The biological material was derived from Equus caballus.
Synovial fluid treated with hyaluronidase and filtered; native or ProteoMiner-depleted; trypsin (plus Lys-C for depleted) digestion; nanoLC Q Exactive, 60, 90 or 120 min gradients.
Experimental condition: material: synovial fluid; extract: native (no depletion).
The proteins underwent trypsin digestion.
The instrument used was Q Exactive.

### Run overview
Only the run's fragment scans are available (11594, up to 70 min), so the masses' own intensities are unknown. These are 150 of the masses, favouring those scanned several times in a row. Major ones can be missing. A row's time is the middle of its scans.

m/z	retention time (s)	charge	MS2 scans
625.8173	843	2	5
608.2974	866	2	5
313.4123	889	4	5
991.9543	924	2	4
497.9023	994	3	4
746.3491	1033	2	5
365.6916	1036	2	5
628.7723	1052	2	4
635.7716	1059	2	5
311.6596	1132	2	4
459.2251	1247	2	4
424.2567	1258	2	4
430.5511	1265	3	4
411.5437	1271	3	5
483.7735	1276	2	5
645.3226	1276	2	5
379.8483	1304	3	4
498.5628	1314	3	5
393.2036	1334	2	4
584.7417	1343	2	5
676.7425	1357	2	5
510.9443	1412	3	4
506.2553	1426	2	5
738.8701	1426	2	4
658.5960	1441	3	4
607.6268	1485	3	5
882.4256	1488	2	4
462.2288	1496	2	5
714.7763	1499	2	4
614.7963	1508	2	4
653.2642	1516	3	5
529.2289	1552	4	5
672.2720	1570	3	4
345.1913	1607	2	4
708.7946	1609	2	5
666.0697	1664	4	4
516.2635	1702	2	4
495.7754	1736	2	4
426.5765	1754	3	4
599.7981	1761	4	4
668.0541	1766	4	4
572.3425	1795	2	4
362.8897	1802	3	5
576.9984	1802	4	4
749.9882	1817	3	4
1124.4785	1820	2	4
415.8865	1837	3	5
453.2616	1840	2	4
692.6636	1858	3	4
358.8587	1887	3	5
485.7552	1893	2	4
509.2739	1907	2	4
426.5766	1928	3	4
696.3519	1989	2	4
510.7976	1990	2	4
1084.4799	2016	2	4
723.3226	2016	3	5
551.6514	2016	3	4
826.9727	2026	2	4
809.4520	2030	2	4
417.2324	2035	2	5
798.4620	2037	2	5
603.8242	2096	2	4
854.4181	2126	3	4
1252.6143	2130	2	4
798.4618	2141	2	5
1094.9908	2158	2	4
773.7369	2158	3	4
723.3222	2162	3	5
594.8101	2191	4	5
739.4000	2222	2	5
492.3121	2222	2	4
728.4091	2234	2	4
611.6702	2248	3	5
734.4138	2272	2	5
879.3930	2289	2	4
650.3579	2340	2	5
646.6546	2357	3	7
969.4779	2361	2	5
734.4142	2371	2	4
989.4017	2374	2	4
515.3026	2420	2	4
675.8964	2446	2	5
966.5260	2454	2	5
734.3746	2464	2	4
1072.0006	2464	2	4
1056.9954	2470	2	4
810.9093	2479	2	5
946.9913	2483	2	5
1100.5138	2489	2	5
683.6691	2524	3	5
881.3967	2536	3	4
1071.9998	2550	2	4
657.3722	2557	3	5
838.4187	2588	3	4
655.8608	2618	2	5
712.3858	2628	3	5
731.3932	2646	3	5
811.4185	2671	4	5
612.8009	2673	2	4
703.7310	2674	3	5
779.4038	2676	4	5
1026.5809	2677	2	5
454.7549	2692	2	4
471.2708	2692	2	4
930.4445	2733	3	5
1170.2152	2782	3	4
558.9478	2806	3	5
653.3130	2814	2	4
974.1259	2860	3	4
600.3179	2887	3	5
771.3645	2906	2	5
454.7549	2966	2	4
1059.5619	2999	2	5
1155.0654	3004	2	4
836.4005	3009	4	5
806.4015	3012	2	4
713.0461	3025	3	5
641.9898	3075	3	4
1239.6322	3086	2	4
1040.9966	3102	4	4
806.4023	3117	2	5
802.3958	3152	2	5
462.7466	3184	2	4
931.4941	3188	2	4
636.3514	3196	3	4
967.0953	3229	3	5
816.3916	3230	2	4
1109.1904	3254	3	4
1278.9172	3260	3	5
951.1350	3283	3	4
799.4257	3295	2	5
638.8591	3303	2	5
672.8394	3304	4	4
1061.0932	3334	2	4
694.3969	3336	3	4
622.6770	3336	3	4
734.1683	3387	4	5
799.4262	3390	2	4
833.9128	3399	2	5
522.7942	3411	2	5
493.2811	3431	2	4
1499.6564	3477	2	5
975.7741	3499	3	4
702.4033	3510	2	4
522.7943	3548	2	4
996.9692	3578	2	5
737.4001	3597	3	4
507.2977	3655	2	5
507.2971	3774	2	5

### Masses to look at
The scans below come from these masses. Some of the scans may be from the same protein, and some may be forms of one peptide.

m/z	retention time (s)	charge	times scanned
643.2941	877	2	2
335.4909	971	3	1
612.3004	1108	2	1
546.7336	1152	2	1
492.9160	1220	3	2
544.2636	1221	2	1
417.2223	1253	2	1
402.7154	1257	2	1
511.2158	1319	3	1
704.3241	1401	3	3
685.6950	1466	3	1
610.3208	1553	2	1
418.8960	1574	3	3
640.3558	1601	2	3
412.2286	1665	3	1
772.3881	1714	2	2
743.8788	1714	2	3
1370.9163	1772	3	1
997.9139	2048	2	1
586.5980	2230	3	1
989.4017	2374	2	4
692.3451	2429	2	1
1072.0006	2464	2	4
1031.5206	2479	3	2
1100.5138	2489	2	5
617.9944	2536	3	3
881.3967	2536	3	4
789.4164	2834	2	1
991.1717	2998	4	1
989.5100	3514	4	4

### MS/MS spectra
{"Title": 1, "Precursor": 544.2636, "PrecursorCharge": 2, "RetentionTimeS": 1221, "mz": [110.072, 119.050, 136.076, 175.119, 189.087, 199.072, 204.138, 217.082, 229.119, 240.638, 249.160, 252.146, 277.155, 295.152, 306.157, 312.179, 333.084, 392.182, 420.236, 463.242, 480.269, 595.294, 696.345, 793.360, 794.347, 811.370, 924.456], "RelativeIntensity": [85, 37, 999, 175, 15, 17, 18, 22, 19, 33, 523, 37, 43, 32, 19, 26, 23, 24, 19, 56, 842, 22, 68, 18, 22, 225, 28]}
Possible identities:
- YIDTDPAHR: 99%
Source protein: Gelsolin (GSN, Q28372)
Marked peaks: {"110.072": "imm. H", "136.076": "imm. Y", "175.119": "y1", "189.087": "DT-28 internal", "199.072": "DT-18 internal", "217.082": "DT internal", "229.119": "ID internal", "240.638": "y4^2+", "249.160": "a2", "277.155": "b2", "295.152": "y2-17", "306.157": "PAH internal", "312.179": "y2", "392.182": "b3", "463.242": "y4-17", "480.269": "y4", "595.294": "y5", "696.345": "y6", "793.360": "y7-18", "794.347": "y7-17", "811.370": "y7", "924.456": "y8"}

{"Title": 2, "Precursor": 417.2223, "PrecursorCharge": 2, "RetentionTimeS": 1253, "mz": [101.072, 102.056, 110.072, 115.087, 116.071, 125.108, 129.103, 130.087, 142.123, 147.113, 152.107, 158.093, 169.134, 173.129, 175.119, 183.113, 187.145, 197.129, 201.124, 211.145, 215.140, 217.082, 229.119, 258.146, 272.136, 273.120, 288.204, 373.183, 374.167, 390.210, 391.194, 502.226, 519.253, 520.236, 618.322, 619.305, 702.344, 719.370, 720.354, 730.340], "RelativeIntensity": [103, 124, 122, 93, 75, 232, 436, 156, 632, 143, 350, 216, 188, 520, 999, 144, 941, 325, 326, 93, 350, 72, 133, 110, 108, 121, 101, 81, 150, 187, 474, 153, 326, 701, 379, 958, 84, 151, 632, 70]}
Possible identities:
- LTVETN(+0.98)R: 90%
Source protein: Immunoglobulin heavy constant mu (IGHM, A0A5F5PLA4)
Marked peaks: {"102.056": "imm. E", "158.093": "y1-17", "173.129": "TV-28 internal", "175.119": "y1", "183.113": "TV-18 internal", "187.145": "a2", "197.129": "b2-18", "201.124": "TV internal", "215.140": "b2", "217.082": "TN(+0.98) internal", "229.119": "VE internal", "272.136": "y2-18", "273.120": "y2-17", "373.183": "y3-18", "374.167": "y3-17", "391.194": "y3", "502.226": "y4-18", "520.236": "y4", "619.305": "y5", "702.344": "y6-18", "720.354": "y6"}

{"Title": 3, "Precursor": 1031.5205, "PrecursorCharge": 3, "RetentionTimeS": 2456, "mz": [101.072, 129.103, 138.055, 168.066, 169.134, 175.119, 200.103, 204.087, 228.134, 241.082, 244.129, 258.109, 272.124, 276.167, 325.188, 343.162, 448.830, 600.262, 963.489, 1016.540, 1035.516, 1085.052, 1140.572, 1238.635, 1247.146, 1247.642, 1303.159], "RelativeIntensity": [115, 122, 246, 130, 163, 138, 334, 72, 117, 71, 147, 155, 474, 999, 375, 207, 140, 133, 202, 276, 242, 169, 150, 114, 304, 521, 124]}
Possible identities:
- DGVAQEPVQVGSPTIEH(+57.02)QFPLGAVTSDTR: 30%
- DGVAQEPVQVGSPTIE(+57.02)HQFPLGAVTSDTR: 10%
Positional isomers that this scan does not fully resolve.
Source protein: Alpha-1-B glycoprotein (A1BG, F6VJR6), if the peptide is right
Marked peaks under the best match: {"101.072": "imm. Q", "175.119": "y1", "200.103": "AQ internal", "228.134": "VQ internal", "244.129": "a3", "258.109": "QE internal", "272.124": "b3", "276.167": "y2", "325.188": "PVQ internal", "343.162": "b4", "600.262": "b6", "963.489": "y17^2+", "1016.540": "y10", "1035.516": "y19^2+", "1085.052": "y20^2+", "1140.572": "y21-17^2+", "1238.635": "y23-17^2+", "1247.146": "y23^2+", "1247.642": "y23^2+ 13C", "1303.159": "y24-17^2+"}

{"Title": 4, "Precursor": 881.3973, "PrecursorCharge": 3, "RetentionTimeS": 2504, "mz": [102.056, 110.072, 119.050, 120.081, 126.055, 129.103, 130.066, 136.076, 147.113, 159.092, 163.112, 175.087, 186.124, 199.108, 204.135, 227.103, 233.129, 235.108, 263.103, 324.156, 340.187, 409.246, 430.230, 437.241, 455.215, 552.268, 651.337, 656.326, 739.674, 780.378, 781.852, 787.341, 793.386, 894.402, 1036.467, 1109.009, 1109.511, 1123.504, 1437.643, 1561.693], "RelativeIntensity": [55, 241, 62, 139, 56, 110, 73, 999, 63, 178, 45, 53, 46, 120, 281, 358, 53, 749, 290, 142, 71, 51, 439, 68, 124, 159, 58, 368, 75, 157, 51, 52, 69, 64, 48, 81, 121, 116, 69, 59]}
Possible identities:
- DFYPPEIDVEWQSNEHPEPEGK: 90%
Source protein: Immunoglobulin heavy constant mu (IGHM, H9GZQ9)
Marked peaks: {"102.056": "imm. E", "110.072": "imm. H", "120.081": "imm. F", "129.103": "y1-18", "136.076": "imm. Y", "147.113": "y1", "159.092": "imm. W", "186.124": "y2-18", "199.108": "PE-28 internal", "204.135": "y2", "227.103": "PE internal", "235.108": "a2", "263.103": "b2", "324.156": "PPE internal", "340.187": "PEI internal", "430.230": "y4", "437.241": "PPEI internal", "455.215": "PEID internal", "552.268": "PPEID internal", "651.337": "PPEIDV internal", "656.326": "y6", "739.674": "y19^3+", "793.386": "y7", "1036.467": "y9", "1109.009": "y19^2+", "1109.511": "y19^2+ 13C", "1123.504": "y10", "1437.643": "y12"}

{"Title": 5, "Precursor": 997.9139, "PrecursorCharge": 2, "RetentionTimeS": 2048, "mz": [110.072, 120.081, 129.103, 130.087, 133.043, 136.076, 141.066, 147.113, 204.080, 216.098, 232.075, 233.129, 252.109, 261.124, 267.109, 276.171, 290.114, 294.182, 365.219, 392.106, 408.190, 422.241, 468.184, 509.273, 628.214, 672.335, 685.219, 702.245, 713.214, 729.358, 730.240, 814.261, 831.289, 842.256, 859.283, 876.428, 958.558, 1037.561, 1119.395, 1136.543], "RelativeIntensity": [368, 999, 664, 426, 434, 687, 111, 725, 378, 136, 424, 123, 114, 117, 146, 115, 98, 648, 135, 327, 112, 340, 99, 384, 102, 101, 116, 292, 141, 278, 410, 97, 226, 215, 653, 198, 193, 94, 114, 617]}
Possible identities:
- C(+57.02)AC(+57.02)SNHEPYFGYSGAFK: 99%
Source protein: Serotransferrin (TF, P27425)
Marked peaks: {"110.072": "imm. H", "120.081": "imm. F", "129.103": "y1-18", "130.087": "y1-17", "133.043": "a1", "136.076": "imm. Y", "147.113": "y1", "204.080": "a2", "216.098": "SGA internal", "232.075": "b2", "233.129": "PY-28 internal", "252.109": "NH internal", "261.124": "PY internal", "267.109": "HE internal", "276.171": "y2-18", "294.182": "y2", "365.219": "y3", "392.106": "b3", "408.190": "PYF internal", "422.241": "y4", "468.184": "SNHE internal", "509.273": "y5", "672.335": "y6", "702.245": "a6", "713.214": "b6-17", "729.358": "y7", "730.240": "b6", "831.289": "a7", "842.256": "b7-17", "859.283": "b7", "876.428": "y8", "1119.395": "b9", "1136.543": "y10"}

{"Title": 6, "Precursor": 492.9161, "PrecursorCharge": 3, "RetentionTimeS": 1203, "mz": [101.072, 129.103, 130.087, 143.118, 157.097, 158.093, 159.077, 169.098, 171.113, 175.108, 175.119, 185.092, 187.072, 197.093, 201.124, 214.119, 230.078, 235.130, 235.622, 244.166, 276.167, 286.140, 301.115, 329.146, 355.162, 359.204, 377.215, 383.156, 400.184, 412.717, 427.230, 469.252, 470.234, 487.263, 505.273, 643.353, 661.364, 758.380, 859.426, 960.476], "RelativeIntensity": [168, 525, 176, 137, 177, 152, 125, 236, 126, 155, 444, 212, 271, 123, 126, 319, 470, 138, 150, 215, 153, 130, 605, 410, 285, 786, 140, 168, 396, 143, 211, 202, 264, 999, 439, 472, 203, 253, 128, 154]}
Possible identities:
- VNDAVTTDGVQTTR: 99%
Source protein: Immmunoglobulin lambda light chain variable region (IGL, A0A0A1E6K4)
Marked peaks: {"101.072": "imm. Q", "129.103": "GV-28 internal", "143.118": "AV-28 internal", "157.097": "GV internal", "158.093": "y1-17", "159.077": "DA-28 internal", "171.113": "AV internal", "175.119": "y1", "187.072": "DA internal", "197.093": "b2-17", "201.124": "VT internal", "214.119": "b2", "230.078": "ND internal", "276.167": "y2", "286.140": "DAV internal", "301.115": "NDA internal", "329.146": "b3", "359.204": "y3-18", "377.215": "y3", "383.156": "b4-17", "400.184": "b4", "487.263": "y4-18", "505.273": "y4", "643.353": "y6-18", "661.364": "y6", "758.380": "y7-18", "859.426": "y8-18", "960.476": "y9-18"}

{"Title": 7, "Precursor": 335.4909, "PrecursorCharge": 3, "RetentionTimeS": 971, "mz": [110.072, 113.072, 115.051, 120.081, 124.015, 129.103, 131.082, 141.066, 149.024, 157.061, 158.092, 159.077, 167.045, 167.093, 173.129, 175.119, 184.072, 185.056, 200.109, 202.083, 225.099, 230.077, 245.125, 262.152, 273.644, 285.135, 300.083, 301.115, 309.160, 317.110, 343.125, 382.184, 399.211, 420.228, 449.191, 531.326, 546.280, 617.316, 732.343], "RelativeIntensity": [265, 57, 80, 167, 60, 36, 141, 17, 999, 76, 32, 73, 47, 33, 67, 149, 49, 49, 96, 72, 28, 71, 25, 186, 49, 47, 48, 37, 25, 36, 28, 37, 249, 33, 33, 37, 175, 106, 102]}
Possible identities:
- ASNDAFHSR: 99%
Source protein: Cystatin C (CST3, A0A3Q2I5T2)
Marked peaks: {"110.072": "imm. H", "120.081": "imm. F", "131.082": "a2", "141.066": "b2-18", "158.092": "y1-17", "159.077": "b2", "175.119": "y1", "184.072": "SN-18 internal", "200.109": "y3^2+", "202.083": "SN internal", "225.099": "HS internal", "230.077": "ND internal", "245.125": "a3", "262.152": "y2", "273.644": "y4^2+", "285.135": "FH internal", "301.115": "NDA internal", "309.160": "y5^2+", "317.110": "SND internal", "382.184": "y3-17", "399.211": "y3", "546.280": "y4", "617.316": "y5", "732.343": "y6"}

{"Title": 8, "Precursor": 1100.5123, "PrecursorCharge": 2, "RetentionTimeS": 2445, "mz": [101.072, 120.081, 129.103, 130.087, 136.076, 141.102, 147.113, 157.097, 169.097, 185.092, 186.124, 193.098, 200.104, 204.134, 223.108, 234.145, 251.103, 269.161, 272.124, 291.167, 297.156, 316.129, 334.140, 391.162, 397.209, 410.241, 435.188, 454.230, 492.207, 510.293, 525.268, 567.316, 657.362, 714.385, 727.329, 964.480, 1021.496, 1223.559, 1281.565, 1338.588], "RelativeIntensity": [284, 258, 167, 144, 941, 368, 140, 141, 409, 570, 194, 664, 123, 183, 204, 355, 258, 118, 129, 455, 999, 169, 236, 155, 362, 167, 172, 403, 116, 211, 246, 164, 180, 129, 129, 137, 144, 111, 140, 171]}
Possible identities:
- YSTTPAQLDSDGSYFLYSK(+57.02): 40%
- YSTTPAQLDSD(+57.02)GSYFLYSK: 20%
Positional isomers that this scan does not fully resolve.
Source protein: Immunoglobulin heavy constant mu (IGHM, A0A5F5PLA4), if the peptide is right
Marked peaks under the best match: {"101.072": "imm. Q", "120.081": "imm. F", "136.076": "imm. Y", "186.124": "y1-18", "204.134": "y1", "223.108": "a2", "251.103": "b2", "291.167": "y2", "297.156": "PAQ internal", "334.140": "b3-18", "410.241": "PAQL internal", "435.188": "b4-18", "454.230": "y3", "525.268": "PAQLD internal", "567.316": "y4", "714.385": "y5", "964.480": "y7", "1021.496": "y8", "1223.559": "y10", "1338.588": "y11"}

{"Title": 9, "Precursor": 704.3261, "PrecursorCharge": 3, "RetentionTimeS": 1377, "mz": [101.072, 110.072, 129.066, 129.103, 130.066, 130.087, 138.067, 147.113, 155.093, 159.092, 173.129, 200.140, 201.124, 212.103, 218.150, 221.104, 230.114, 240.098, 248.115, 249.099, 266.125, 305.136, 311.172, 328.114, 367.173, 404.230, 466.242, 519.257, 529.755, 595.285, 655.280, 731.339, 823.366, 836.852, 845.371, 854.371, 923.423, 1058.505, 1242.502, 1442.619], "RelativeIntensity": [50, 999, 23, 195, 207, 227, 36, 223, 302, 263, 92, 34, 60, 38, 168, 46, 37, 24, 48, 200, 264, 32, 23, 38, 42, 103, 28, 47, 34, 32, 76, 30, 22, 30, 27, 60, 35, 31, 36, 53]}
Possible identities:
- HQTVEQNTDGRNPDDWAK: 99%
Source protein: Serotransferrin (TF, P27425)
Marked peaks: {"101.072": "imm. Q", "110.072": "imm. H", "129.103": "y1-18", "130.087": "y1-17", "147.113": "y1", "159.092": "imm. W", "200.140": "y2-18", "201.124": "y2-17", "212.103": "NP internal", "218.150": "y2", "230.114": "QT internal", "248.115": "b2-18", "249.099": "b2-17", "266.125": "b2", "328.114": "PDD internal", "367.173": "b3", "404.230": "y3", "466.242": "b4", "519.257": "y4", "529.755": "y9^2+", "595.285": "b5", "731.339": "y6", "823.366": "y14^2+", "854.371": "b15^2+", "923.423": "y16^2+", "1058.505": "y9"}

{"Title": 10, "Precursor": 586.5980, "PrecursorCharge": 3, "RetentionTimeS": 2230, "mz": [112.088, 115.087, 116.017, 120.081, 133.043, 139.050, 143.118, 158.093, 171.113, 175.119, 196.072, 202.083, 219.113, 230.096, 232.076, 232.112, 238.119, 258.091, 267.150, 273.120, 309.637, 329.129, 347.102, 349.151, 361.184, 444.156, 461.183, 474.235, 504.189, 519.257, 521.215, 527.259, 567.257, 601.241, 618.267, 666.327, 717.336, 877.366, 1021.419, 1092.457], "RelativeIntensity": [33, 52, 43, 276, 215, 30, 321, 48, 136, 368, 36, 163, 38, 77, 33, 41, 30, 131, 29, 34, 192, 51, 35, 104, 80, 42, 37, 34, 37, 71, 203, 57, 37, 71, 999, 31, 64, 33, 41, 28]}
Possible identities:
- AVSNFFAGSC(+57.02)VPC(+57.02)ADR: 99%
Source protein: Serotransferrin (TF, P27425)
Marked peaks: {"112.088": "imm. R-17", "120.081": "imm. F", "133.043": "imm. C(cam)", "143.118": "a2", "158.093": "y1-17", "171.113": "b2", "175.119": "y1", "202.083": "SN internal", "219.113": "FA internal", "230.096": "PC(+57.02)-28 internal", "232.076": "C(+57.02)A internal", "258.091": "PC(+57.02) internal", "273.120": "y2-17", "309.637": "y5^2+", "329.129": "PC(+57.02)A internal", "347.102": "C(+57.02)AD internal", "349.151": "SNF internal", "361.184": "y3", "444.156": "PC(+57.02)AD internal", "504.189": "y4-17", "519.257": "b5", "521.215": "y4", "601.241": "y5-17", "618.267": "y5", "666.327": "b6", "717.336": "y6", "877.366": "y7", "1021.419": "y9", "1092.457": "y10"}

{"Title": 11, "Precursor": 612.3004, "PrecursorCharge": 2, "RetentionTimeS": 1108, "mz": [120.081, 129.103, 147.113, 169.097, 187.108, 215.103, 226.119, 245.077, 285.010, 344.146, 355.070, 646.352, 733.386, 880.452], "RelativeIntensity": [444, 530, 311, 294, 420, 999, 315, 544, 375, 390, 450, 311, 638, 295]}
Possible identities:
- VDEFSGANKEK: 99%
Source protein: Thioredoxin (TXN, O97508)
Marked peaks: {"120.081": "imm. F", "129.103": "y1-18", "147.113": "y1", "187.108": "a2", "215.103": "b2", "245.077": "DE internal", "344.146": "b3", "646.352": "y6", "733.386": "y7", "880.452": "y8"}

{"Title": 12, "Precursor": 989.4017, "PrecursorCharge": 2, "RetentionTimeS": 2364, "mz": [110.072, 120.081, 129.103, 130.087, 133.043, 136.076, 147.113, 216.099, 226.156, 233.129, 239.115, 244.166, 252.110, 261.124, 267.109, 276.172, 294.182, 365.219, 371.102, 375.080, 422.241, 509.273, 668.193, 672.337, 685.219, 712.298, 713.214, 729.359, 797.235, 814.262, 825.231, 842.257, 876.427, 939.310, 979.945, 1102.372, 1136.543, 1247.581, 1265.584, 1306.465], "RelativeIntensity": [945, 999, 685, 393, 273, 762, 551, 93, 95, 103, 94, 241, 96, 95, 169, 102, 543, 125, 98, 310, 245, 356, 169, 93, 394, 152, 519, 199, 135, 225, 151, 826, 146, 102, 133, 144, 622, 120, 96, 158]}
Against scan 5, this peptide measures about 17.02 Da lighter. Shared peaks include that scan's y2, y3, y4, y5, y6, y7, y8 and y10. Shifted by that mass: scan 5's b6 to 713.214, b7 to 842.257, b9 to 1102.372.
Possible identities:
- C(+57.02)AC(+57.02)SN(-17.03)HEPYFGYSGAFK: 60%
Source protein: Serotransferrin (TF, P27425), if the peptide is right
Marked peaks: {"110.072": "imm. H", "120.081": "imm. F", "129.103": "y1-18", "130.087": "y1-17", "133.043": "a1", "136.076": "imm. Y", "147.113": "y1", "216.099": "SGA internal", "233.129": "PY-28 internal", "239.115": "HE-28 internal", "261.124": "PY internal", "267.109": "HE internal", "276.172": "y2-18", "294.182": "y2", "365.219": "y3", "422.241": "y4", "509.273": "y5", "672.337": "y6", "685.219": "a6", "713.214": "b6", "729.359": "y7", "814.262": "a7", "825.231": "b7-17", "842.257": "b7", "876.427": "y8", "939.310": "b8", "1102.372": "b9", "1136.543": "y10", "1247.581": "y11-18", "1265.584": "y11", "1306.465": "b11"}

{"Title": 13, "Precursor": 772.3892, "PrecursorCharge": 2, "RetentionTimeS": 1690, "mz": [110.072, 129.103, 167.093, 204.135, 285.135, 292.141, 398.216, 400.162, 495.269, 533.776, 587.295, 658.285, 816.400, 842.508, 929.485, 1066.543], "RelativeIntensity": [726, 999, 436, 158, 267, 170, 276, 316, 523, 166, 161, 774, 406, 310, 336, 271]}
Possible identities:
- SKDFHLFSSPH(+57.02)GK: 75%
Source protein: Serotransferrin (TF, P27425), if the peptide is right
Marked peaks: {"110.072": "imm. H", "129.103": "y1-18", "204.135": "y2", "285.135": "FH internal", "292.141": "PH(+57.02) internal", "398.216": "y3", "400.162": "DFH internal", "495.269": "y4", "533.776": "y9^2+", "816.400": "y7", "929.485": "y8", "1066.543": "y9"}

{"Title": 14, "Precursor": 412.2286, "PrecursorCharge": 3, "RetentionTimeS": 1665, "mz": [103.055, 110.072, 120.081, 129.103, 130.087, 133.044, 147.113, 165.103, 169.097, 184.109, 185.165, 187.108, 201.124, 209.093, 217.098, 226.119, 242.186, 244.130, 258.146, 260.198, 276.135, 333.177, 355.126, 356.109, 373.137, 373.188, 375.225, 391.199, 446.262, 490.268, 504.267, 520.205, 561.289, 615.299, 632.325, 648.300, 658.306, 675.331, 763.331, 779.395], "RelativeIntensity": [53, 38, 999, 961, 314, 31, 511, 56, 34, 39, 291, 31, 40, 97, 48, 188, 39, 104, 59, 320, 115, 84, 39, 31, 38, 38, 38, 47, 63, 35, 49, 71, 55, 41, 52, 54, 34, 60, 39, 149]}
Possible identities:
- LVDKFQEDIK: 99%
Source protein: a variant or close relative of Serpin family A member 1 (SERPINA1, A0A5F5PRE7)
Marked peaks: {"120.081": "imm. F", "129.103": "y1-18", "130.087": "y1-17", "147.113": "y1", "185.165": "a2", "242.186": "y2-18", "244.130": "DK internal", "260.198": "y2", "276.135": "FQ internal", "355.126": "QED-18 internal", "373.137": "QED internal", "375.225": "y3", "391.199": "DKF internal", "490.268": "VDKF internal", "504.267": "y4", "520.205": "FQED internal", "615.299": "y5-17", "632.325": "y5", "779.395": "y6"}

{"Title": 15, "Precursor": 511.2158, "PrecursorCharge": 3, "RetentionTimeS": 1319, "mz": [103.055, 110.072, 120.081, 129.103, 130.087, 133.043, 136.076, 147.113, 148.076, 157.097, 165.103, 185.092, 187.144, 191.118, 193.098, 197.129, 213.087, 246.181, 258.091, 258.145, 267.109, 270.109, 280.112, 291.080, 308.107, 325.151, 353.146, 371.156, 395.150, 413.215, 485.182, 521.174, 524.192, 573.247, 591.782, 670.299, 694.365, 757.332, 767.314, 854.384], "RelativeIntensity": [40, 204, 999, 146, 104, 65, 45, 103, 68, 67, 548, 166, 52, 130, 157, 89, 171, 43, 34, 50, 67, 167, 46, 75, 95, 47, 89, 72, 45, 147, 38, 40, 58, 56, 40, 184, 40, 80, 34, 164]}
Possible identities:
- FC(+57.02)PDGTPSPC(+57.02)HEK: 99%
Source protein: Cartilage oligomeric matrix protein (COMP, F6U3D3)
Marked peaks: {"110.072": "imm. H", "120.081": "imm. F", "129.103": "y1-18", "130.087": "y1-17", "133.043": "imm. C(cam)", "147.113": "y1", "157.097": "PS-28 internal", "185.092": "PS internal", "213.087": "PD internal", "258.091": "C(+57.02)P internal", "258.145": "y2-18", "267.109": "HE internal", "270.109": "PDG internal", "280.112": "a2", "308.107": "b2", "371.156": "PDGT internal", "395.150": "PC(+57.02)H internal", "413.215": "y3", "524.192": "PC(+57.02)HE internal", "573.247": "y4", "670.299": "y5", "757.332": "y6", "854.384": "y7"}

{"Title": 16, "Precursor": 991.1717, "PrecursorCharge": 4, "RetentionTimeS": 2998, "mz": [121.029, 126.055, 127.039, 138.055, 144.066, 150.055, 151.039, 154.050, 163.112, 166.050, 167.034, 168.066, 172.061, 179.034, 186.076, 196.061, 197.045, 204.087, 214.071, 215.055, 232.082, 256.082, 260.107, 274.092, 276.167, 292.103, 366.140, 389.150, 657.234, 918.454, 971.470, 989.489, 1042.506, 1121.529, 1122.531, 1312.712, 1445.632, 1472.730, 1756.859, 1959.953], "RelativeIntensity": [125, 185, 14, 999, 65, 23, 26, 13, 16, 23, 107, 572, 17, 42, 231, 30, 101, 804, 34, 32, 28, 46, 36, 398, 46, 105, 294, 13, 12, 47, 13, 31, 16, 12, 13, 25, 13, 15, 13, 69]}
Possible identities:
- VC(+57.02)LDC(+57.02)PLLAPLN(+2204.77)DTR: 90%
Source protein: Alpha-2-HS-glycoprotein (AHSG, A0A5F5Q0V8)
Marked peaks: {"138.055": "oxonium HexNAc fragment", "144.066": "oxonium HexNAc fragment", "168.066": "oxonium HexNAc-2H2O", "186.076": "oxonium HexNAc-H2O", "204.087": "oxonium HexNAc", "260.107": "b2", "274.092": "oxonium NeuAc-H2O", "276.167": "y2", "292.103": "oxonium NeuAc", "366.140": "oxonium HexHexNAc", "389.150": "C(+57.02)LD internal", "657.234": "oxonium HexHexNAcNeuAc", "971.470": "b8", "1042.506": "b9", "1121.529": "b10-18", "1122.531": "b10-18 13C", "1756.859": "Y0", "1959.953": "Y1"}

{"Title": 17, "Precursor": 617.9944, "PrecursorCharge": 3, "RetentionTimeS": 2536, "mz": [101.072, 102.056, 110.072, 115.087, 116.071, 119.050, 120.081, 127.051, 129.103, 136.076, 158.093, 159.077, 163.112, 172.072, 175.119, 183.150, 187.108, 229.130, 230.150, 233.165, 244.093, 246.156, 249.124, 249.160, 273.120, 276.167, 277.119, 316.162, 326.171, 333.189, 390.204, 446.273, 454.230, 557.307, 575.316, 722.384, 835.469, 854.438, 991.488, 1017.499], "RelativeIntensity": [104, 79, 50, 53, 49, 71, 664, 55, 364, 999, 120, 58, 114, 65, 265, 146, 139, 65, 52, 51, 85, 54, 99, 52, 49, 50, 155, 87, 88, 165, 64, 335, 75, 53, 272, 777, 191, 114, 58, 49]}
Possible identities:
- GNTKPIDQYIFELSAR: 99%
Source protein: Vitamin D-binding protein (GC, F6T0P6)
Marked peaks: {"101.072": "imm. Q", "102.056": "imm. E", "120.081": "imm. F", "136.076": "imm. Y", "158.093": "y1-17", "159.077": "SA internal", "172.072": "b2", "175.119": "y1", "229.130": "y2-17", "230.150": "TK internal", "244.093": "DQ internal", "246.156": "y2", "249.124": "FE-28 internal", "273.120": "b3", "277.119": "FE internal", "316.162": "y3-17", "326.171": "PID internal", "333.189": "y3", "390.204": "IFE internal", "446.273": "y4", "454.230": "PIDQ internal", "557.307": "y5-18", "575.316": "y5", "722.384": "y6", "835.469": "y7", "854.438": "b8", "1017.499": "b9"}

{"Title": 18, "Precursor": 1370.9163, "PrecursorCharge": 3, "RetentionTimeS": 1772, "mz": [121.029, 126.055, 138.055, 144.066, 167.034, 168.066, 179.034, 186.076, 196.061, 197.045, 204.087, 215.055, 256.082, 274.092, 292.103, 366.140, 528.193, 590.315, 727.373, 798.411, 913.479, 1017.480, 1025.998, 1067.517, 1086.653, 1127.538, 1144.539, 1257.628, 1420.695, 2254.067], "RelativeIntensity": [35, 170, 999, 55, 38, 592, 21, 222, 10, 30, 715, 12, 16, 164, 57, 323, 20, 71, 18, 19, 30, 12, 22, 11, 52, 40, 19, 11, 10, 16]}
Possible identities:
- SSLNQTYIC(+57.02)SVAHPASSTK plus an N-glycan near 2060 Da; its composition is open: 90%
Source protein: Immunoglobulin heavy constant mu (IGHM, H9GZQ9)
Marked peaks: {"138.055": "oxonium HexNAc fragment", "144.066": "oxonium HexNAc fragment", "168.066": "oxonium HexNAc-2H2O", "186.076": "oxonium HexNAc-H2O", "204.087": "oxonium HexNAc", "274.092": "oxonium NeuAc-H2O", "292.103": "oxonium NeuAc", "366.140": "oxonium HexHexNAc", "528.193": "oxonium Hex2HexNAc", "590.315": "y6", "727.373": "y7", "798.411": "y8", "1025.998": "Y0^2+", "1127.538": "Y1^2+", "1144.539": "y11", "1257.628": "y12", "1420.695": "y13", "2254.067": "Y1"}

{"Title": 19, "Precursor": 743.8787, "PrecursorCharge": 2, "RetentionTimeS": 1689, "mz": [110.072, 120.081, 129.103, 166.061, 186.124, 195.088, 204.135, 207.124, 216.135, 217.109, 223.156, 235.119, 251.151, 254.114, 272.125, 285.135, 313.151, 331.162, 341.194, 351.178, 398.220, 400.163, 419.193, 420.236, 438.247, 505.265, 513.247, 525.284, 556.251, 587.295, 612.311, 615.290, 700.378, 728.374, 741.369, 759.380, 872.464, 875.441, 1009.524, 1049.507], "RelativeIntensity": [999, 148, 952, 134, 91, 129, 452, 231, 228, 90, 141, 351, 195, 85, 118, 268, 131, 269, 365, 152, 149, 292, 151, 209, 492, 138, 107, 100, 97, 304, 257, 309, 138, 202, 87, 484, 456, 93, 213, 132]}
Possible identities:
- SKDFHLFSSPHGK: 99%
Source protein: Serotransferrin (TF, P27425)
Marked peaks: {"110.072": "imm. H", "120.081": "imm. F", "129.103": "y1-18", "186.124": "y2-18", "195.088": "HG internal", "204.135": "y2", "207.124": "PH-28 internal", "216.135": "b2", "223.156": "HL-28 internal", "235.119": "PH internal", "251.151": "HL internal", "254.114": "SSP-18 internal", "272.125": "SSP internal", "285.135": "FH internal", "313.151": "b3-18", "331.162": "b3", "341.194": "y3", "398.220": "FHL internal", "400.163": "DFH internal", "419.193": "FSSP internal", "420.236": "y4-18", "438.247": "y4", "505.265": "y9^2+", "513.247": "DFHL internal", "525.284": "y5", "587.295": "a5", "612.311": "y6", "615.290": "b5", "700.378": "a6", "728.374": "b6", "741.369": "y7-18", "759.380": "y7", "872.464": "y8", "875.441": "b7", "1009.524": "y9", "1049.507": "b9"}

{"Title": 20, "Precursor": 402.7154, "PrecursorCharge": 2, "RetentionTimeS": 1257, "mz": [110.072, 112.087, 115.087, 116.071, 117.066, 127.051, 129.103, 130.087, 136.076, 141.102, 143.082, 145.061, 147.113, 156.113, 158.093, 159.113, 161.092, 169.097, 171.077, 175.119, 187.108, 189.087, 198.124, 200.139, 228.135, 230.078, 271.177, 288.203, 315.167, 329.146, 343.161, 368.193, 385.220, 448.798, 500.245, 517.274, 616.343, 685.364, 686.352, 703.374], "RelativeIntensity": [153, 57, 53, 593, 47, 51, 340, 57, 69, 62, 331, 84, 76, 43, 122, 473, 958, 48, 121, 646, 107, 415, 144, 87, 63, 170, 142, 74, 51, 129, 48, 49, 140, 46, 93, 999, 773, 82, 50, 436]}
Possible identities:
- TSVDNLR: 99%
Source protein: Serpin family A member 3 (SERPINA3, F6ZLR1)
Marked peaks: {"112.087": "imm. R-17", "158.093": "y1-17", "159.113": "SV-28 internal", "161.092": "a2", "169.097": "SV-18 internal", "171.077": "b2-18", "175.119": "y1", "187.108": "SV internal", "189.087": "b2", "200.139": "NL-28 internal", "228.135": "NL internal", "230.078": "DN internal", "271.177": "y2-17", "288.203": "y2", "329.146": "VDN internal", "343.161": "DNL internal", "385.220": "y3-17", "500.245": "y4-17", "517.274": "y4", "616.343": "y5", "685.364": "y6-18", "686.352": "y6-17", "703.374": "y6"}

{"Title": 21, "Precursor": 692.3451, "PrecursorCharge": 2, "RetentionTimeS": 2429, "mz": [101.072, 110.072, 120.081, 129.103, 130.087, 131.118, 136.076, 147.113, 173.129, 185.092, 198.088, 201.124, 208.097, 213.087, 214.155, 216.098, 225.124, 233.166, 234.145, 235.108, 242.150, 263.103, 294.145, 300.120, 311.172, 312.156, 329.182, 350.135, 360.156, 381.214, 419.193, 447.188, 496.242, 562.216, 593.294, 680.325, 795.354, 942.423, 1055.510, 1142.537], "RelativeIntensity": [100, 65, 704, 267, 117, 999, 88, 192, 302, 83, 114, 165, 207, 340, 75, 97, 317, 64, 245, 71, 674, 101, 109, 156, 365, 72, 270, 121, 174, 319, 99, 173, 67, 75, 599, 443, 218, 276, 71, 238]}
Possible identities:
- LQSLFDSPDFSK: 99%
Source protein: Serpin family F member 1 (SERPINF1, A0A9L0TIY3)
Marked peaks: {"101.072": "imm. Q", "120.081": "imm. F", "129.103": "y1-18", "130.087": "y1-17", "147.113": "y1", "173.129": "SL-28 internal", "185.092": "SP internal", "198.088": "QS-18 internal", "201.124": "SL internal", "213.087": "PD internal", "214.155": "a2", "216.098": "QS internal", "225.124": "b2-17", "234.145": "y2", "235.108": "FS internal", "242.150": "b2", "263.103": "FD internal", "300.120": "DSP internal", "311.172": "b3-18", "312.156": "b3-17", "329.182": "b3", "350.135": "FDS internal", "360.156": "PDF internal", "381.214": "y3", "447.188": "FDSP internal", "496.242": "y4", "593.294": "y5", "680.325": "y6", "795.354": "y7", "942.423": "y8", "1055.510": "y9", "1142.537": "y10"}

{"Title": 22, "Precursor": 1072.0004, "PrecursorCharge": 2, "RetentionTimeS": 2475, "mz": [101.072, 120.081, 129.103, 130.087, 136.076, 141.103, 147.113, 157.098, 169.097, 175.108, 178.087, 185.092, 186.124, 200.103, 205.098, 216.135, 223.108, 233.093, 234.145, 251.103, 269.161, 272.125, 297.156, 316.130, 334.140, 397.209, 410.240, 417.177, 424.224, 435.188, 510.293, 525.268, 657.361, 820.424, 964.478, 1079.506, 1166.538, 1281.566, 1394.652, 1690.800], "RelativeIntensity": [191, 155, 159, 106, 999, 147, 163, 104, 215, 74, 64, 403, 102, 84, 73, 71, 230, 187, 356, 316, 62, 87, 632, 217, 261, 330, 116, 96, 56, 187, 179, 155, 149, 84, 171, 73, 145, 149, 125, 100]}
Possible identities:
- YSTTPAQLDSDGSYFLYSK: 99%
Source protein: Immunoglobulin heavy constant mu (IGHM, A0A5F5PLA4)
Marked peaks: {"101.072": "imm. Q", "120.081": "imm. F", "129.103": "y1-18", "130.087": "y1-17", "136.076": "imm. Y", "141.103": "PA-28 internal", "147.113": "y1", "169.097": "PA internal", "200.103": "AQ internal", "216.135": "y2-18", "223.108": "a2", "233.093": "b2-18", "234.145": "y2", "251.103": "b2", "297.156": "PAQ internal", "334.140": "b3-18", "397.209": "y3", "410.240": "PAQL internal", "424.224": "YFL internal", "435.188": "b4-18", "510.293": "y4", "525.268": "PAQLD internal", "657.361": "y5", "820.424": "y6", "964.478": "y8", "1079.506": "y9", "1166.538": "y10", "1281.566": "y11", "1394.652": "y12", "1690.800": "y15"}

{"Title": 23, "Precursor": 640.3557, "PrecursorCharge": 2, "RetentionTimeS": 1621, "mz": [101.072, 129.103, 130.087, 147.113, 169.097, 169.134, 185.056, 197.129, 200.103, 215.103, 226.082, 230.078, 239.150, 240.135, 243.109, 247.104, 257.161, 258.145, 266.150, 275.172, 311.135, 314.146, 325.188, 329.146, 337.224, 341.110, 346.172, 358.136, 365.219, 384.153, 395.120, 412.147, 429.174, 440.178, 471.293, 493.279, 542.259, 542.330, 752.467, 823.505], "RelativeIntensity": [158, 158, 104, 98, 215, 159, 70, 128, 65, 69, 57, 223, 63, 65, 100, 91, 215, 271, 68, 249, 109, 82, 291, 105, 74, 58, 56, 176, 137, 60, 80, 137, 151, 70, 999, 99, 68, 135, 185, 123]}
Possible identities:
- VN(+0.98)NQALPAPVQK: 95%
Source protein: a variant or close relative of Immunoglobulin heavy constant mu (IGHM, A0A5F5PLA4)
Marked peaks: {"101.072": "imm. Q", "129.103": "y1-18", "130.087": "y1-17", "147.113": "y1", "169.097": "PA internal", "169.134": "PV-28 internal", "197.129": "PV internal", "200.103": "QA internal", "215.103": "b2", "230.078": "N(+0.98)N internal", "243.109": "NQ internal", "257.161": "y2-18", "258.145": "y2-17", "266.150": "PAP internal", "275.172": "y2", "311.135": "b3-18", "314.146": "NQA internal", "325.188": "PVQ internal", "329.146": "b3", "358.136": "N(+0.98)NQ internal", "365.219": "PAPV internal", "429.174": "N(+0.98)NQA internal", "440.178": "b4-17", "471.293": "y4", "493.279": "PAPVQ internal", "542.330": "y5", "752.467": "y7", "823.505": "y8"}

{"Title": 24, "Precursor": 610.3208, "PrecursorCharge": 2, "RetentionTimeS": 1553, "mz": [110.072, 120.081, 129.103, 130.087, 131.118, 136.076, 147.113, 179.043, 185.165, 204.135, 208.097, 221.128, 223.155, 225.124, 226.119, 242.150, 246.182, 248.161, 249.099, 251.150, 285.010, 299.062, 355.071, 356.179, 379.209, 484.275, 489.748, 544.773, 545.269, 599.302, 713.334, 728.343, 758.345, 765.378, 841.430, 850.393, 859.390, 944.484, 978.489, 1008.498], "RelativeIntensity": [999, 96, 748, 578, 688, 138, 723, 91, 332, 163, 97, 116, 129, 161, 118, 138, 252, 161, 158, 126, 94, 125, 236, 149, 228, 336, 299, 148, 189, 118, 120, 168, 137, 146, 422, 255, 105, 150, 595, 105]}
Possible identities:
- LQHLEDTLTK plus a sodium ion in place of a proton (+21.982 Da), site not determined: 90%
Source protein: Serpin family A member 1 (SERPINA1, A0A5F5PRE7)
Marked peaks: {"110.072": "imm. H", "129.103": "y1-18", "130.087": "y1-17", "147.113": "y1", "223.155": "HL-28 internal", "225.124": "b2-17", "242.150": "b2", "248.161": "y2", "251.150": "HL internal", "379.209": "b3", "489.748": "y8^2+", "544.773": "y9-18^2+", "545.269": "y9-17^2+", "599.302": "y5", "728.343": "y6", "758.345": "b6", "841.430": "y7", "859.390": "b7", "978.489": "y8"}

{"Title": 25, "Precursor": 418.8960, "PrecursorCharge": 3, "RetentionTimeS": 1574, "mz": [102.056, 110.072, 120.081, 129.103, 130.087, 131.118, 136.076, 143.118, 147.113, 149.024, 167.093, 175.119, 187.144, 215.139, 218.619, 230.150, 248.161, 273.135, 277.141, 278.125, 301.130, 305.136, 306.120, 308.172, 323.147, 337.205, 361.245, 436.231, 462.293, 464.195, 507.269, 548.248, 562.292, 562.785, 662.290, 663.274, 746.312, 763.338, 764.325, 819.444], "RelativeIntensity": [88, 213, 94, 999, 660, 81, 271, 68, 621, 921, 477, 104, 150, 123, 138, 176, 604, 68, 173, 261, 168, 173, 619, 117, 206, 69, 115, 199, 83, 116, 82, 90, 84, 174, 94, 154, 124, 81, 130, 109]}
Against scan 24, this peptide measures about 35.04 Da heavier. Recurring here: scan 24's y1 and y2. Moved by the same mass, divided by the ion's charge: that scan's y8^2+ to 507.269.
Possible identities:
- LQH(+57.02)LEDTLTK: 65%
- (+57.02)-LQHLEDTLTK: 20%
Positional isomers that this scan does not fully resolve.
Source protein: Serpin family A member 1 (SERPINA1, A0A5F5PRE7)
Marked peaks under the best match: {"102.056": "imm. E", "110.072": "imm. H", "129.103": "y1-18", "130.087": "y1-17", "147.113": "y1", "218.619": "b3^2+", "230.150": "y2-18", "248.161": "y2", "361.245": "y3", "436.231": "b3", "462.293": "y4", "507.269": "y8^2+", "562.292": "y9-18^2+", "562.785": "y9-17^2+", "819.444": "y7"}

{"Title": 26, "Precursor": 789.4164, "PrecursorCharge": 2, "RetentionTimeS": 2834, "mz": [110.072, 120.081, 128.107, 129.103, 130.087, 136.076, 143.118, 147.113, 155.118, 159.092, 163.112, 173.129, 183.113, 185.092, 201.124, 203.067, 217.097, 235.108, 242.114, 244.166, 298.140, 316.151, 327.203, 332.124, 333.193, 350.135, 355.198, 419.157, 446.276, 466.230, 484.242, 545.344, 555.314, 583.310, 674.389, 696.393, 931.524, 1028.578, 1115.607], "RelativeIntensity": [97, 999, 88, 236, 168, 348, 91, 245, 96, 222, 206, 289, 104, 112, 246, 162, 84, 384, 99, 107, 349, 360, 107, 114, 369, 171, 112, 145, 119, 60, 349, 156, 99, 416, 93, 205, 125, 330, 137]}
Possible identities:
- ISDFSPSGLEVIWK: 99%
Source protein: Immmunoglobulin lambda light chain variable region (IGL, A0A0A1E6K4)
Marked peaks: {"120.081": "imm. F", "129.103": "y1-18", "130.087": "y1-17", "147.113": "y1", "159.092": "imm. W", "173.129": "a2", "183.113": "b2-18", "185.092": "SP internal", "201.124": "b2", "203.067": "SD internal", "217.097": "FS-18 internal", "235.108": "FS internal", "242.114": "PSG internal", "298.140": "b3-18", "316.151": "b3", "332.124": "SDF-18 internal", "333.193": "y2", "350.135": "SDF internal", "355.198": "PSGL internal", "446.276": "y3", "484.242": "PSGLE internal", "545.344": "y4", "583.310": "PSGLEV internal", "674.389": "y5", "931.524": "y8", "1028.578": "y9", "1115.607": "y10"}

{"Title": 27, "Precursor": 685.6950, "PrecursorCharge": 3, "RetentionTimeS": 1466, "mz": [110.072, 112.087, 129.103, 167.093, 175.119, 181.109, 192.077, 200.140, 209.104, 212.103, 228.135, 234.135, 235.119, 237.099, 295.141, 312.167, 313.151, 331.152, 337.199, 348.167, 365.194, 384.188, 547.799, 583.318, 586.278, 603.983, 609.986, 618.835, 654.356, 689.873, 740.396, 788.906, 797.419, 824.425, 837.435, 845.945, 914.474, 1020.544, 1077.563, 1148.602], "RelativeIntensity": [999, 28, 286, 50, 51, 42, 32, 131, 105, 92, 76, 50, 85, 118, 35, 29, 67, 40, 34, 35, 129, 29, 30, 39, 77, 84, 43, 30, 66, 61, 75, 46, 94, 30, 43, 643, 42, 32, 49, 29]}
Possible identities:
- (+57.02)-VAHPNTAAAAGPVVRPC(+57.02)PGR: 70%
Source protein: Alpha-2-HS-glycoprotein (AHSG, A0A5F5Q0V8), if the peptide is right
Marked peaks: {"110.072": "imm. H", "112.087": "imm. R-17", "129.103": "a1", "175.119": "y1", "181.109": "AH-28 internal", "200.140": "a2", "209.104": "AH internal", "212.103": "PN internal", "228.135": "b2", "235.119": "HP internal", "295.141": "PNT-18 internal", "312.167": "y3-17", "313.151": "PNT internal", "337.199": "a3", "365.194": "b3", "384.188": "PNTA internal", "547.799": "y10^2+", "583.318": "y11^2+", "586.278": "y5", "609.986": "y18^3+", "618.835": "y12^2+", "654.356": "y13^2+", "689.873": "y14^2+", "740.396": "y15^2+", "788.906": "y16-17^2+", "797.419": "y16^2+", "824.425": "y7-17", "837.435": "y17-17^2+", "845.945": "y17^2+", "914.474": "y18^2+", "1020.544": "y9-17", "1077.563": "y10-17", "1148.602": "y11-17"}

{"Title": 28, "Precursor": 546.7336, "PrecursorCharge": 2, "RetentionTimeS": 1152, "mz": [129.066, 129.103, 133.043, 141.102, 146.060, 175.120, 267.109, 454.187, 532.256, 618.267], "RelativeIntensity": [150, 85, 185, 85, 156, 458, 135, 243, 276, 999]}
Possible identities:
- AGSC(+57.02)VPC(+57.02)ADR: 75%
Source protein: Serotransferrin (TF, P27425), if the peptide is right
Marked peaks: {"129.066": "b2", "133.043": "imm. C(cam)", "175.120": "y1", "618.267": "y5"}

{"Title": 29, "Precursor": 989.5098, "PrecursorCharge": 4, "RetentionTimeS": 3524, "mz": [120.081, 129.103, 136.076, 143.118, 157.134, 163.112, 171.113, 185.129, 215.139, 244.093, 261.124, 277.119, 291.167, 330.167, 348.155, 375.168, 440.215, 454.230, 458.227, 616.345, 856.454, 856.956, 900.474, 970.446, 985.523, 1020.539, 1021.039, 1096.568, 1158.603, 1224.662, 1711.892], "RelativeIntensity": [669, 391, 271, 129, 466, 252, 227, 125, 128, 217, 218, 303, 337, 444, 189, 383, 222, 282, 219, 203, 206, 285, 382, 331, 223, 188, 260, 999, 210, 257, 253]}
Possible identities:
- AIADNEADAVTLDAGLVFEAGLSPYNLKPVVAEFYGSK: 60%
Source protein: Serotransferrin (TF, P27425), if the peptide is right
Marked peaks: {"120.081": "imm. F", "129.103": "y1-18", "136.076": "imm. Y", "143.118": "AV-28 internal", "157.134": "a2", "171.113": "AV internal", "185.129": "b2", "215.139": "TL internal", "244.093": "NE internal", "261.124": "PY internal", "277.119": "FE internal", "291.167": "y3", "330.167": "TLD internal", "348.155": "FEA internal", "375.168": "PYN internal", "454.230": "y4", "616.345": "PYNLK internal", "856.454": "y15^2+", "856.956": "y15^2+ 13C", "970.446": "b10", "1020.539": "y19^2+", "1021.039": "y19^2+ 13C", "1096.568": "y10", "1158.603": "y21^2+", "1224.662": "y11", "1711.892": "y15"}

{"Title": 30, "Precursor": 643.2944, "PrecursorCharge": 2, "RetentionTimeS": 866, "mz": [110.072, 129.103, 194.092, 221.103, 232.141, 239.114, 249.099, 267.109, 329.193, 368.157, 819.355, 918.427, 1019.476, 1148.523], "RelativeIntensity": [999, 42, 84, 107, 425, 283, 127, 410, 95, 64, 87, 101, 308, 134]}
Possible identities:
- HQ(+0.98)TVEQNTDGR: 99%
Source protein: Serotransferrin (TF, P27425)
Marked peaks: {"110.072": "imm. H", "232.141": "y2", "239.114": "a2", "249.099": "b2-18", "267.109": "b2", "368.157": "b3", "819.355": "y7", "918.427": "y8", "1019.476": "y9", "1148.523": "y10"}

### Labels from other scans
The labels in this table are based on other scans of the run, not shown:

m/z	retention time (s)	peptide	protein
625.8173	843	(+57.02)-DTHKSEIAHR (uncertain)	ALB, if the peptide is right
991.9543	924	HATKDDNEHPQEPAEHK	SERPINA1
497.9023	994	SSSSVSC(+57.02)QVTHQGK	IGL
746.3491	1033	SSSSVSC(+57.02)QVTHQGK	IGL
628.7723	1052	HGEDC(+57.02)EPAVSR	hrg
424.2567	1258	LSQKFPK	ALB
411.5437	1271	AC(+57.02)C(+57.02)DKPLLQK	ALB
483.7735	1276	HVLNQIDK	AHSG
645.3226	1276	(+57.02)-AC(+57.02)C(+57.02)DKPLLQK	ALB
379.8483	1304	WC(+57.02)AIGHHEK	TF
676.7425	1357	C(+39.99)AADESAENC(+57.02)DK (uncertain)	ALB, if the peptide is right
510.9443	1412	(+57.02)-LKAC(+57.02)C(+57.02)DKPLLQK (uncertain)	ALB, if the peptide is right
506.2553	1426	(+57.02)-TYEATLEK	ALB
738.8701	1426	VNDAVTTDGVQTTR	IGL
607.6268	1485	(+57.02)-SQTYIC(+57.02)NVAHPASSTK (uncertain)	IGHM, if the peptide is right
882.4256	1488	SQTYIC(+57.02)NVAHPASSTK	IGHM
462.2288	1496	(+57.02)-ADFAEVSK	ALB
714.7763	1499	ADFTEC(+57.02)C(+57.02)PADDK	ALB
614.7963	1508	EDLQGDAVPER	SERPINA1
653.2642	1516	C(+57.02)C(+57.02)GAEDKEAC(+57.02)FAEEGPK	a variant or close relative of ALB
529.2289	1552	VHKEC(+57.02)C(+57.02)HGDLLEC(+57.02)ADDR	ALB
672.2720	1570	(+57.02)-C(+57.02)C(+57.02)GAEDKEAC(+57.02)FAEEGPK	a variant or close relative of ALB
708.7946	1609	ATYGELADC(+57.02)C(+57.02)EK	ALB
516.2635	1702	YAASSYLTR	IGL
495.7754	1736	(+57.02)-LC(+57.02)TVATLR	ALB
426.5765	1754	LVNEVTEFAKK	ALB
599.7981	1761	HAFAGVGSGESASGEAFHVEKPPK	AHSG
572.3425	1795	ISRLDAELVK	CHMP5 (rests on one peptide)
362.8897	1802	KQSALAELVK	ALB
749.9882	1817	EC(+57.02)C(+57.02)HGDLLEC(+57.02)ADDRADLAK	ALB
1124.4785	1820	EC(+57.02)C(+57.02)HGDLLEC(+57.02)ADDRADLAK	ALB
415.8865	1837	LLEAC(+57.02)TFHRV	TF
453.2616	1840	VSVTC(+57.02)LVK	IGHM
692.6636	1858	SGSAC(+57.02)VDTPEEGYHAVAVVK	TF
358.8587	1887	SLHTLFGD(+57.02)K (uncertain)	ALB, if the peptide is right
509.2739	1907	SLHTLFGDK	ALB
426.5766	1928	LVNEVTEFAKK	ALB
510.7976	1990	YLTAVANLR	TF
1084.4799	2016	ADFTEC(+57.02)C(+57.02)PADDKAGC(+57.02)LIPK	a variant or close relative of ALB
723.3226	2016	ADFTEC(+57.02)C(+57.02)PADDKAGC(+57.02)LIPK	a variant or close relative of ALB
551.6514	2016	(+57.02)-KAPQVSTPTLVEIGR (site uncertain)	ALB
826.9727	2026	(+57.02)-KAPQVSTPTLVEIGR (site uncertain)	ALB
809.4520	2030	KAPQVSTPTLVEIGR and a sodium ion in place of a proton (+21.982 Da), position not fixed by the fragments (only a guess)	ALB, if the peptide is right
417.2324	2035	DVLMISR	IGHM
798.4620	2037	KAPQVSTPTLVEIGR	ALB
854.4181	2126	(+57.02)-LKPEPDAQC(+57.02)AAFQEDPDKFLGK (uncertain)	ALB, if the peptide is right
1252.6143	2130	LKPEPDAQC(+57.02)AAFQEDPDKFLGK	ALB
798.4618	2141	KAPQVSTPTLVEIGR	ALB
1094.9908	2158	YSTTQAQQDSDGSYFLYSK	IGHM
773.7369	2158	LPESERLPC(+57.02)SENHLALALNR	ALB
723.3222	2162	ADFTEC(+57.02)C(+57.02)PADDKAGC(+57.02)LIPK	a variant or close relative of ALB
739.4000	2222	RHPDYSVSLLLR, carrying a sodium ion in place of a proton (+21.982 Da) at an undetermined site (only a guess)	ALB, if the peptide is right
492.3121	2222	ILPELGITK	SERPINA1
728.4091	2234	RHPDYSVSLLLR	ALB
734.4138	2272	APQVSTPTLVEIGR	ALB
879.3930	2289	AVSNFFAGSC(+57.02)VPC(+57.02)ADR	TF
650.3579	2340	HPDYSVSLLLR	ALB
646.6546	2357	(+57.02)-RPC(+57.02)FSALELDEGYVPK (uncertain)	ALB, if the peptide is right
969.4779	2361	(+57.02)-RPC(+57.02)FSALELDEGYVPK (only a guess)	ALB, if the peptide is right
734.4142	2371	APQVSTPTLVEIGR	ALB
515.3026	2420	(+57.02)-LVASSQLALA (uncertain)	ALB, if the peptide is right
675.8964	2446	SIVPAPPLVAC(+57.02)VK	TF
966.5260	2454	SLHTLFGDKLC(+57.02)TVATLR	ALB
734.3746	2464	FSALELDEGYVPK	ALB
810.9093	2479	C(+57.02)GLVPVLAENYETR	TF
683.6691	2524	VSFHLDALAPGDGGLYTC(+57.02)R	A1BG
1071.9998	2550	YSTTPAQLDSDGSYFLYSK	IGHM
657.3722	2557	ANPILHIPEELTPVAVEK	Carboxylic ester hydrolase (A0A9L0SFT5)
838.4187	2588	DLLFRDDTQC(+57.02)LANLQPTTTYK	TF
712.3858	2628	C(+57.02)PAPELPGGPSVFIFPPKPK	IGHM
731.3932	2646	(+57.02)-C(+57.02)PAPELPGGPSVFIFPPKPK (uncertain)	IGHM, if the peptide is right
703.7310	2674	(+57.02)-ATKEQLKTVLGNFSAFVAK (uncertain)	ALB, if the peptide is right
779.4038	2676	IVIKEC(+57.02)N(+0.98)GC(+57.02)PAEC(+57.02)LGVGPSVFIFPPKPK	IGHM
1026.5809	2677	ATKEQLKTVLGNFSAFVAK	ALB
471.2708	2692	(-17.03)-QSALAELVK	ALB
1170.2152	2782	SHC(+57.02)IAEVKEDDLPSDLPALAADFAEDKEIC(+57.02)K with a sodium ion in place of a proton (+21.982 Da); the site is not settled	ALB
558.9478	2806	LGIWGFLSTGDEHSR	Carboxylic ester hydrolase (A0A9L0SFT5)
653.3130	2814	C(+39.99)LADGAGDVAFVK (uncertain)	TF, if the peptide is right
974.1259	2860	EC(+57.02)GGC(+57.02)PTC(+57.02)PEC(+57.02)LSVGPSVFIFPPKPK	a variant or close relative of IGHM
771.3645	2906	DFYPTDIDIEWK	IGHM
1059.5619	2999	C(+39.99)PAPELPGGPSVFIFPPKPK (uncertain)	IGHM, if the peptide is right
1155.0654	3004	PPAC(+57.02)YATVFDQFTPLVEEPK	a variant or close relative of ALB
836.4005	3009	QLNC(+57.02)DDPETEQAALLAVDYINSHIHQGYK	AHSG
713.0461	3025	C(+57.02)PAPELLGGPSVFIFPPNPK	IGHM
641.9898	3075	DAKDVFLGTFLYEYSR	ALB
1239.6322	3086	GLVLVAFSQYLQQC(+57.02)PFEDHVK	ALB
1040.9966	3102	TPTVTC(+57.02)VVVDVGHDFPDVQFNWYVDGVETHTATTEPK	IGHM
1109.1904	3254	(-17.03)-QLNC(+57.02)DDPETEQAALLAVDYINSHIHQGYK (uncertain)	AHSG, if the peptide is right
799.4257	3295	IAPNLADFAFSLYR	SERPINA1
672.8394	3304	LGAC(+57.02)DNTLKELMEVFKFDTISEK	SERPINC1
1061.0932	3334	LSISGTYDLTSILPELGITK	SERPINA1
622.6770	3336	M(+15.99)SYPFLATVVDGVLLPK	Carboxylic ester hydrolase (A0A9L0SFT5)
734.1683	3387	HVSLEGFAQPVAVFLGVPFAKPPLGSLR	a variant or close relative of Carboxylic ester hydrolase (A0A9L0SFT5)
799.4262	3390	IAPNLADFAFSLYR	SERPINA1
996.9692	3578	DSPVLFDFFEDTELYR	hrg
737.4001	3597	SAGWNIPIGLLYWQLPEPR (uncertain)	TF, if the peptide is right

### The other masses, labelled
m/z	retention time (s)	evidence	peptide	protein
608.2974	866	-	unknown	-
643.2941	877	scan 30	HQ(+0.98)TVEQNTDGR	TF
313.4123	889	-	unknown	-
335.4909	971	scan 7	ASNDAFHSR	CST3
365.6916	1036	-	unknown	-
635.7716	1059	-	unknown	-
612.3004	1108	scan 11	VDEFSGANKEK	TXN
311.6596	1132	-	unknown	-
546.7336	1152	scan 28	AGSC(+57.02)VPC(+57.02)ADR (uncertain)	TF, if the peptide is right
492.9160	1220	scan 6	VNDAVTTDGVQTTR	IGL
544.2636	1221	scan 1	YIDTDPAHR	GSN
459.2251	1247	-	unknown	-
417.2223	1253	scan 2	LTVETN(+0.98)R	IGHM
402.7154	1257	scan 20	TSVDNLR	SERPINA3
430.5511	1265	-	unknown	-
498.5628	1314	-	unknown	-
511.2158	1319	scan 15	FC(+57.02)PDGTPSPC(+57.02)HEK	COMP
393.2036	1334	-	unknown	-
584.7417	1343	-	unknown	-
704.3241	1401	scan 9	HQTVEQNTDGRNPDDWAK	TF
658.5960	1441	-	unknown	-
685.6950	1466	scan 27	(+57.02)-VAHPNTAAAAGPVVRPC(+57.02)PGR (uncertain)	AHSG, if the peptide is right
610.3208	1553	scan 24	LQHLEDTLTK with a sodium ion in place of a proton (+21.982 Da); the site is not settled	SERPINA1
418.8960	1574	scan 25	LQH(+57.02)LEDTLTK (site uncertain)	SERPINA1
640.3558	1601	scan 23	VN(+0.98)NQALPAPVQK	a variant or close relative of IGHM
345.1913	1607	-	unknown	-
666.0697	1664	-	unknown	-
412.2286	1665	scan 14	LVDKFQEDIK	a variant or close relative of SERPINA1
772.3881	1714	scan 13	SKDFHLFSSPH(+57.02)GK (uncertain)	TF, if the peptide is right
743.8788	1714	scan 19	SKDFHLFSSPHGK	TF
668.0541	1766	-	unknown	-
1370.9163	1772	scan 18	SSLNQTYIC(+57.02)SVAHPASSTK plus an N-glycan near 2060 Da; its composition is open	IGHM
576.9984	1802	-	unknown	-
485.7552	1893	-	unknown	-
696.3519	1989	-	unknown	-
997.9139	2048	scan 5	C(+57.02)AC(+57.02)SNHEPYFGYSGAFK	TF
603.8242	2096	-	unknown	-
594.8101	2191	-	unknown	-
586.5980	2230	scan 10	AVSNFFAGSC(+57.02)VPC(+57.02)ADR	TF
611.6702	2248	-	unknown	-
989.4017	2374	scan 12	C(+57.02)AC(+57.02)SN(-17.03)HEPYFGYSGAFK (uncertain)	TF, if the peptide is right
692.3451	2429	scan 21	LQSLFDSPDFSK	SERPINF1
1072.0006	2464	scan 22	YSTTPAQLDSDGSYFLYSK	IGHM
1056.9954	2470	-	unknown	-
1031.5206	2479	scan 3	DGVAQEPVQVGSPTIEH(+57.02)QFPLGAVTSDTR (only a guess)	A1BG, if the peptide is right
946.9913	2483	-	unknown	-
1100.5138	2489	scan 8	YSTTPAQLDSDGSYFLYSK(+57.02) (only a guess)	IGHM, if the peptide is right
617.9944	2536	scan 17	GNTKPIDQYIFELSAR	Vitamin D-binding protein (F6T0P6)
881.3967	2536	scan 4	DFYPPEIDVEWQSNEHPEPEGK	IGHM
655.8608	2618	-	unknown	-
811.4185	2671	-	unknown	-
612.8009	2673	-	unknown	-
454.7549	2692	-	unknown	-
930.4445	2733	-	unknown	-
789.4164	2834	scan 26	ISDFSPSGLEVIWK	IGL
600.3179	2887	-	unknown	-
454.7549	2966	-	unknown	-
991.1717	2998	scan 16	VC(+57.02)LDC(+57.02)PLLAPLN(+2204.77)DTR	AHSG
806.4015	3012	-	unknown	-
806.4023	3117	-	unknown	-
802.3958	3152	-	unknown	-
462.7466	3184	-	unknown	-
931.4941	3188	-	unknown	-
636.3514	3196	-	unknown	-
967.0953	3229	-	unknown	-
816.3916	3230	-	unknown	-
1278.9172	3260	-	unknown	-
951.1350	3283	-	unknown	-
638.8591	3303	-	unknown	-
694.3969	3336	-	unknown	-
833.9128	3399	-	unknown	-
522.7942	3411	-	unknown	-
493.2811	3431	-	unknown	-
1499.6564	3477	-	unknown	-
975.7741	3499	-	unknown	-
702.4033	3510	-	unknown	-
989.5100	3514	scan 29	AIADNEADAVTLDAGLVFEAGLSPYNLKPVVAEFYGSK (uncertain)	TF, if the peptide is right
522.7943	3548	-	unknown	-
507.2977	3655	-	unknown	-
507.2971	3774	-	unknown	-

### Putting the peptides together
- Scans 2, 22 and 23: 3 peptides of Immunoglobulin heavy constant mu (IGHM, A0A5F5PLA4) or of its close relatives. Scan 8 may belong here too.
- Scans 4 and 18: 2 peptides of Immunoglobulin heavy constant mu (IGHM, H9GZQ9). These scans cover residues 203-221 and 378-399 of its 525 residues.
- Scans 5, 9, 10, 19 and 30: 5 peptides of Serotransferrin (TF, P27425). These scans cover residues 165-180, 198-214, 300-312 and 562-579 of its 706 residues. Scans 12, 13, 28 and 29 may belong here too.
- Scans 6 and 26: 2 peptides of Immmunoglobulin lambda light chain variable region (IGL, A0A0A1E6K4). These scans cover residues 160-187 of its 225 residues.
- Scans 14, 24 and 25: 2 peptides of Serpin family A member 1 (SERPINA1, A0A5F5PRE7) or of its close relatives.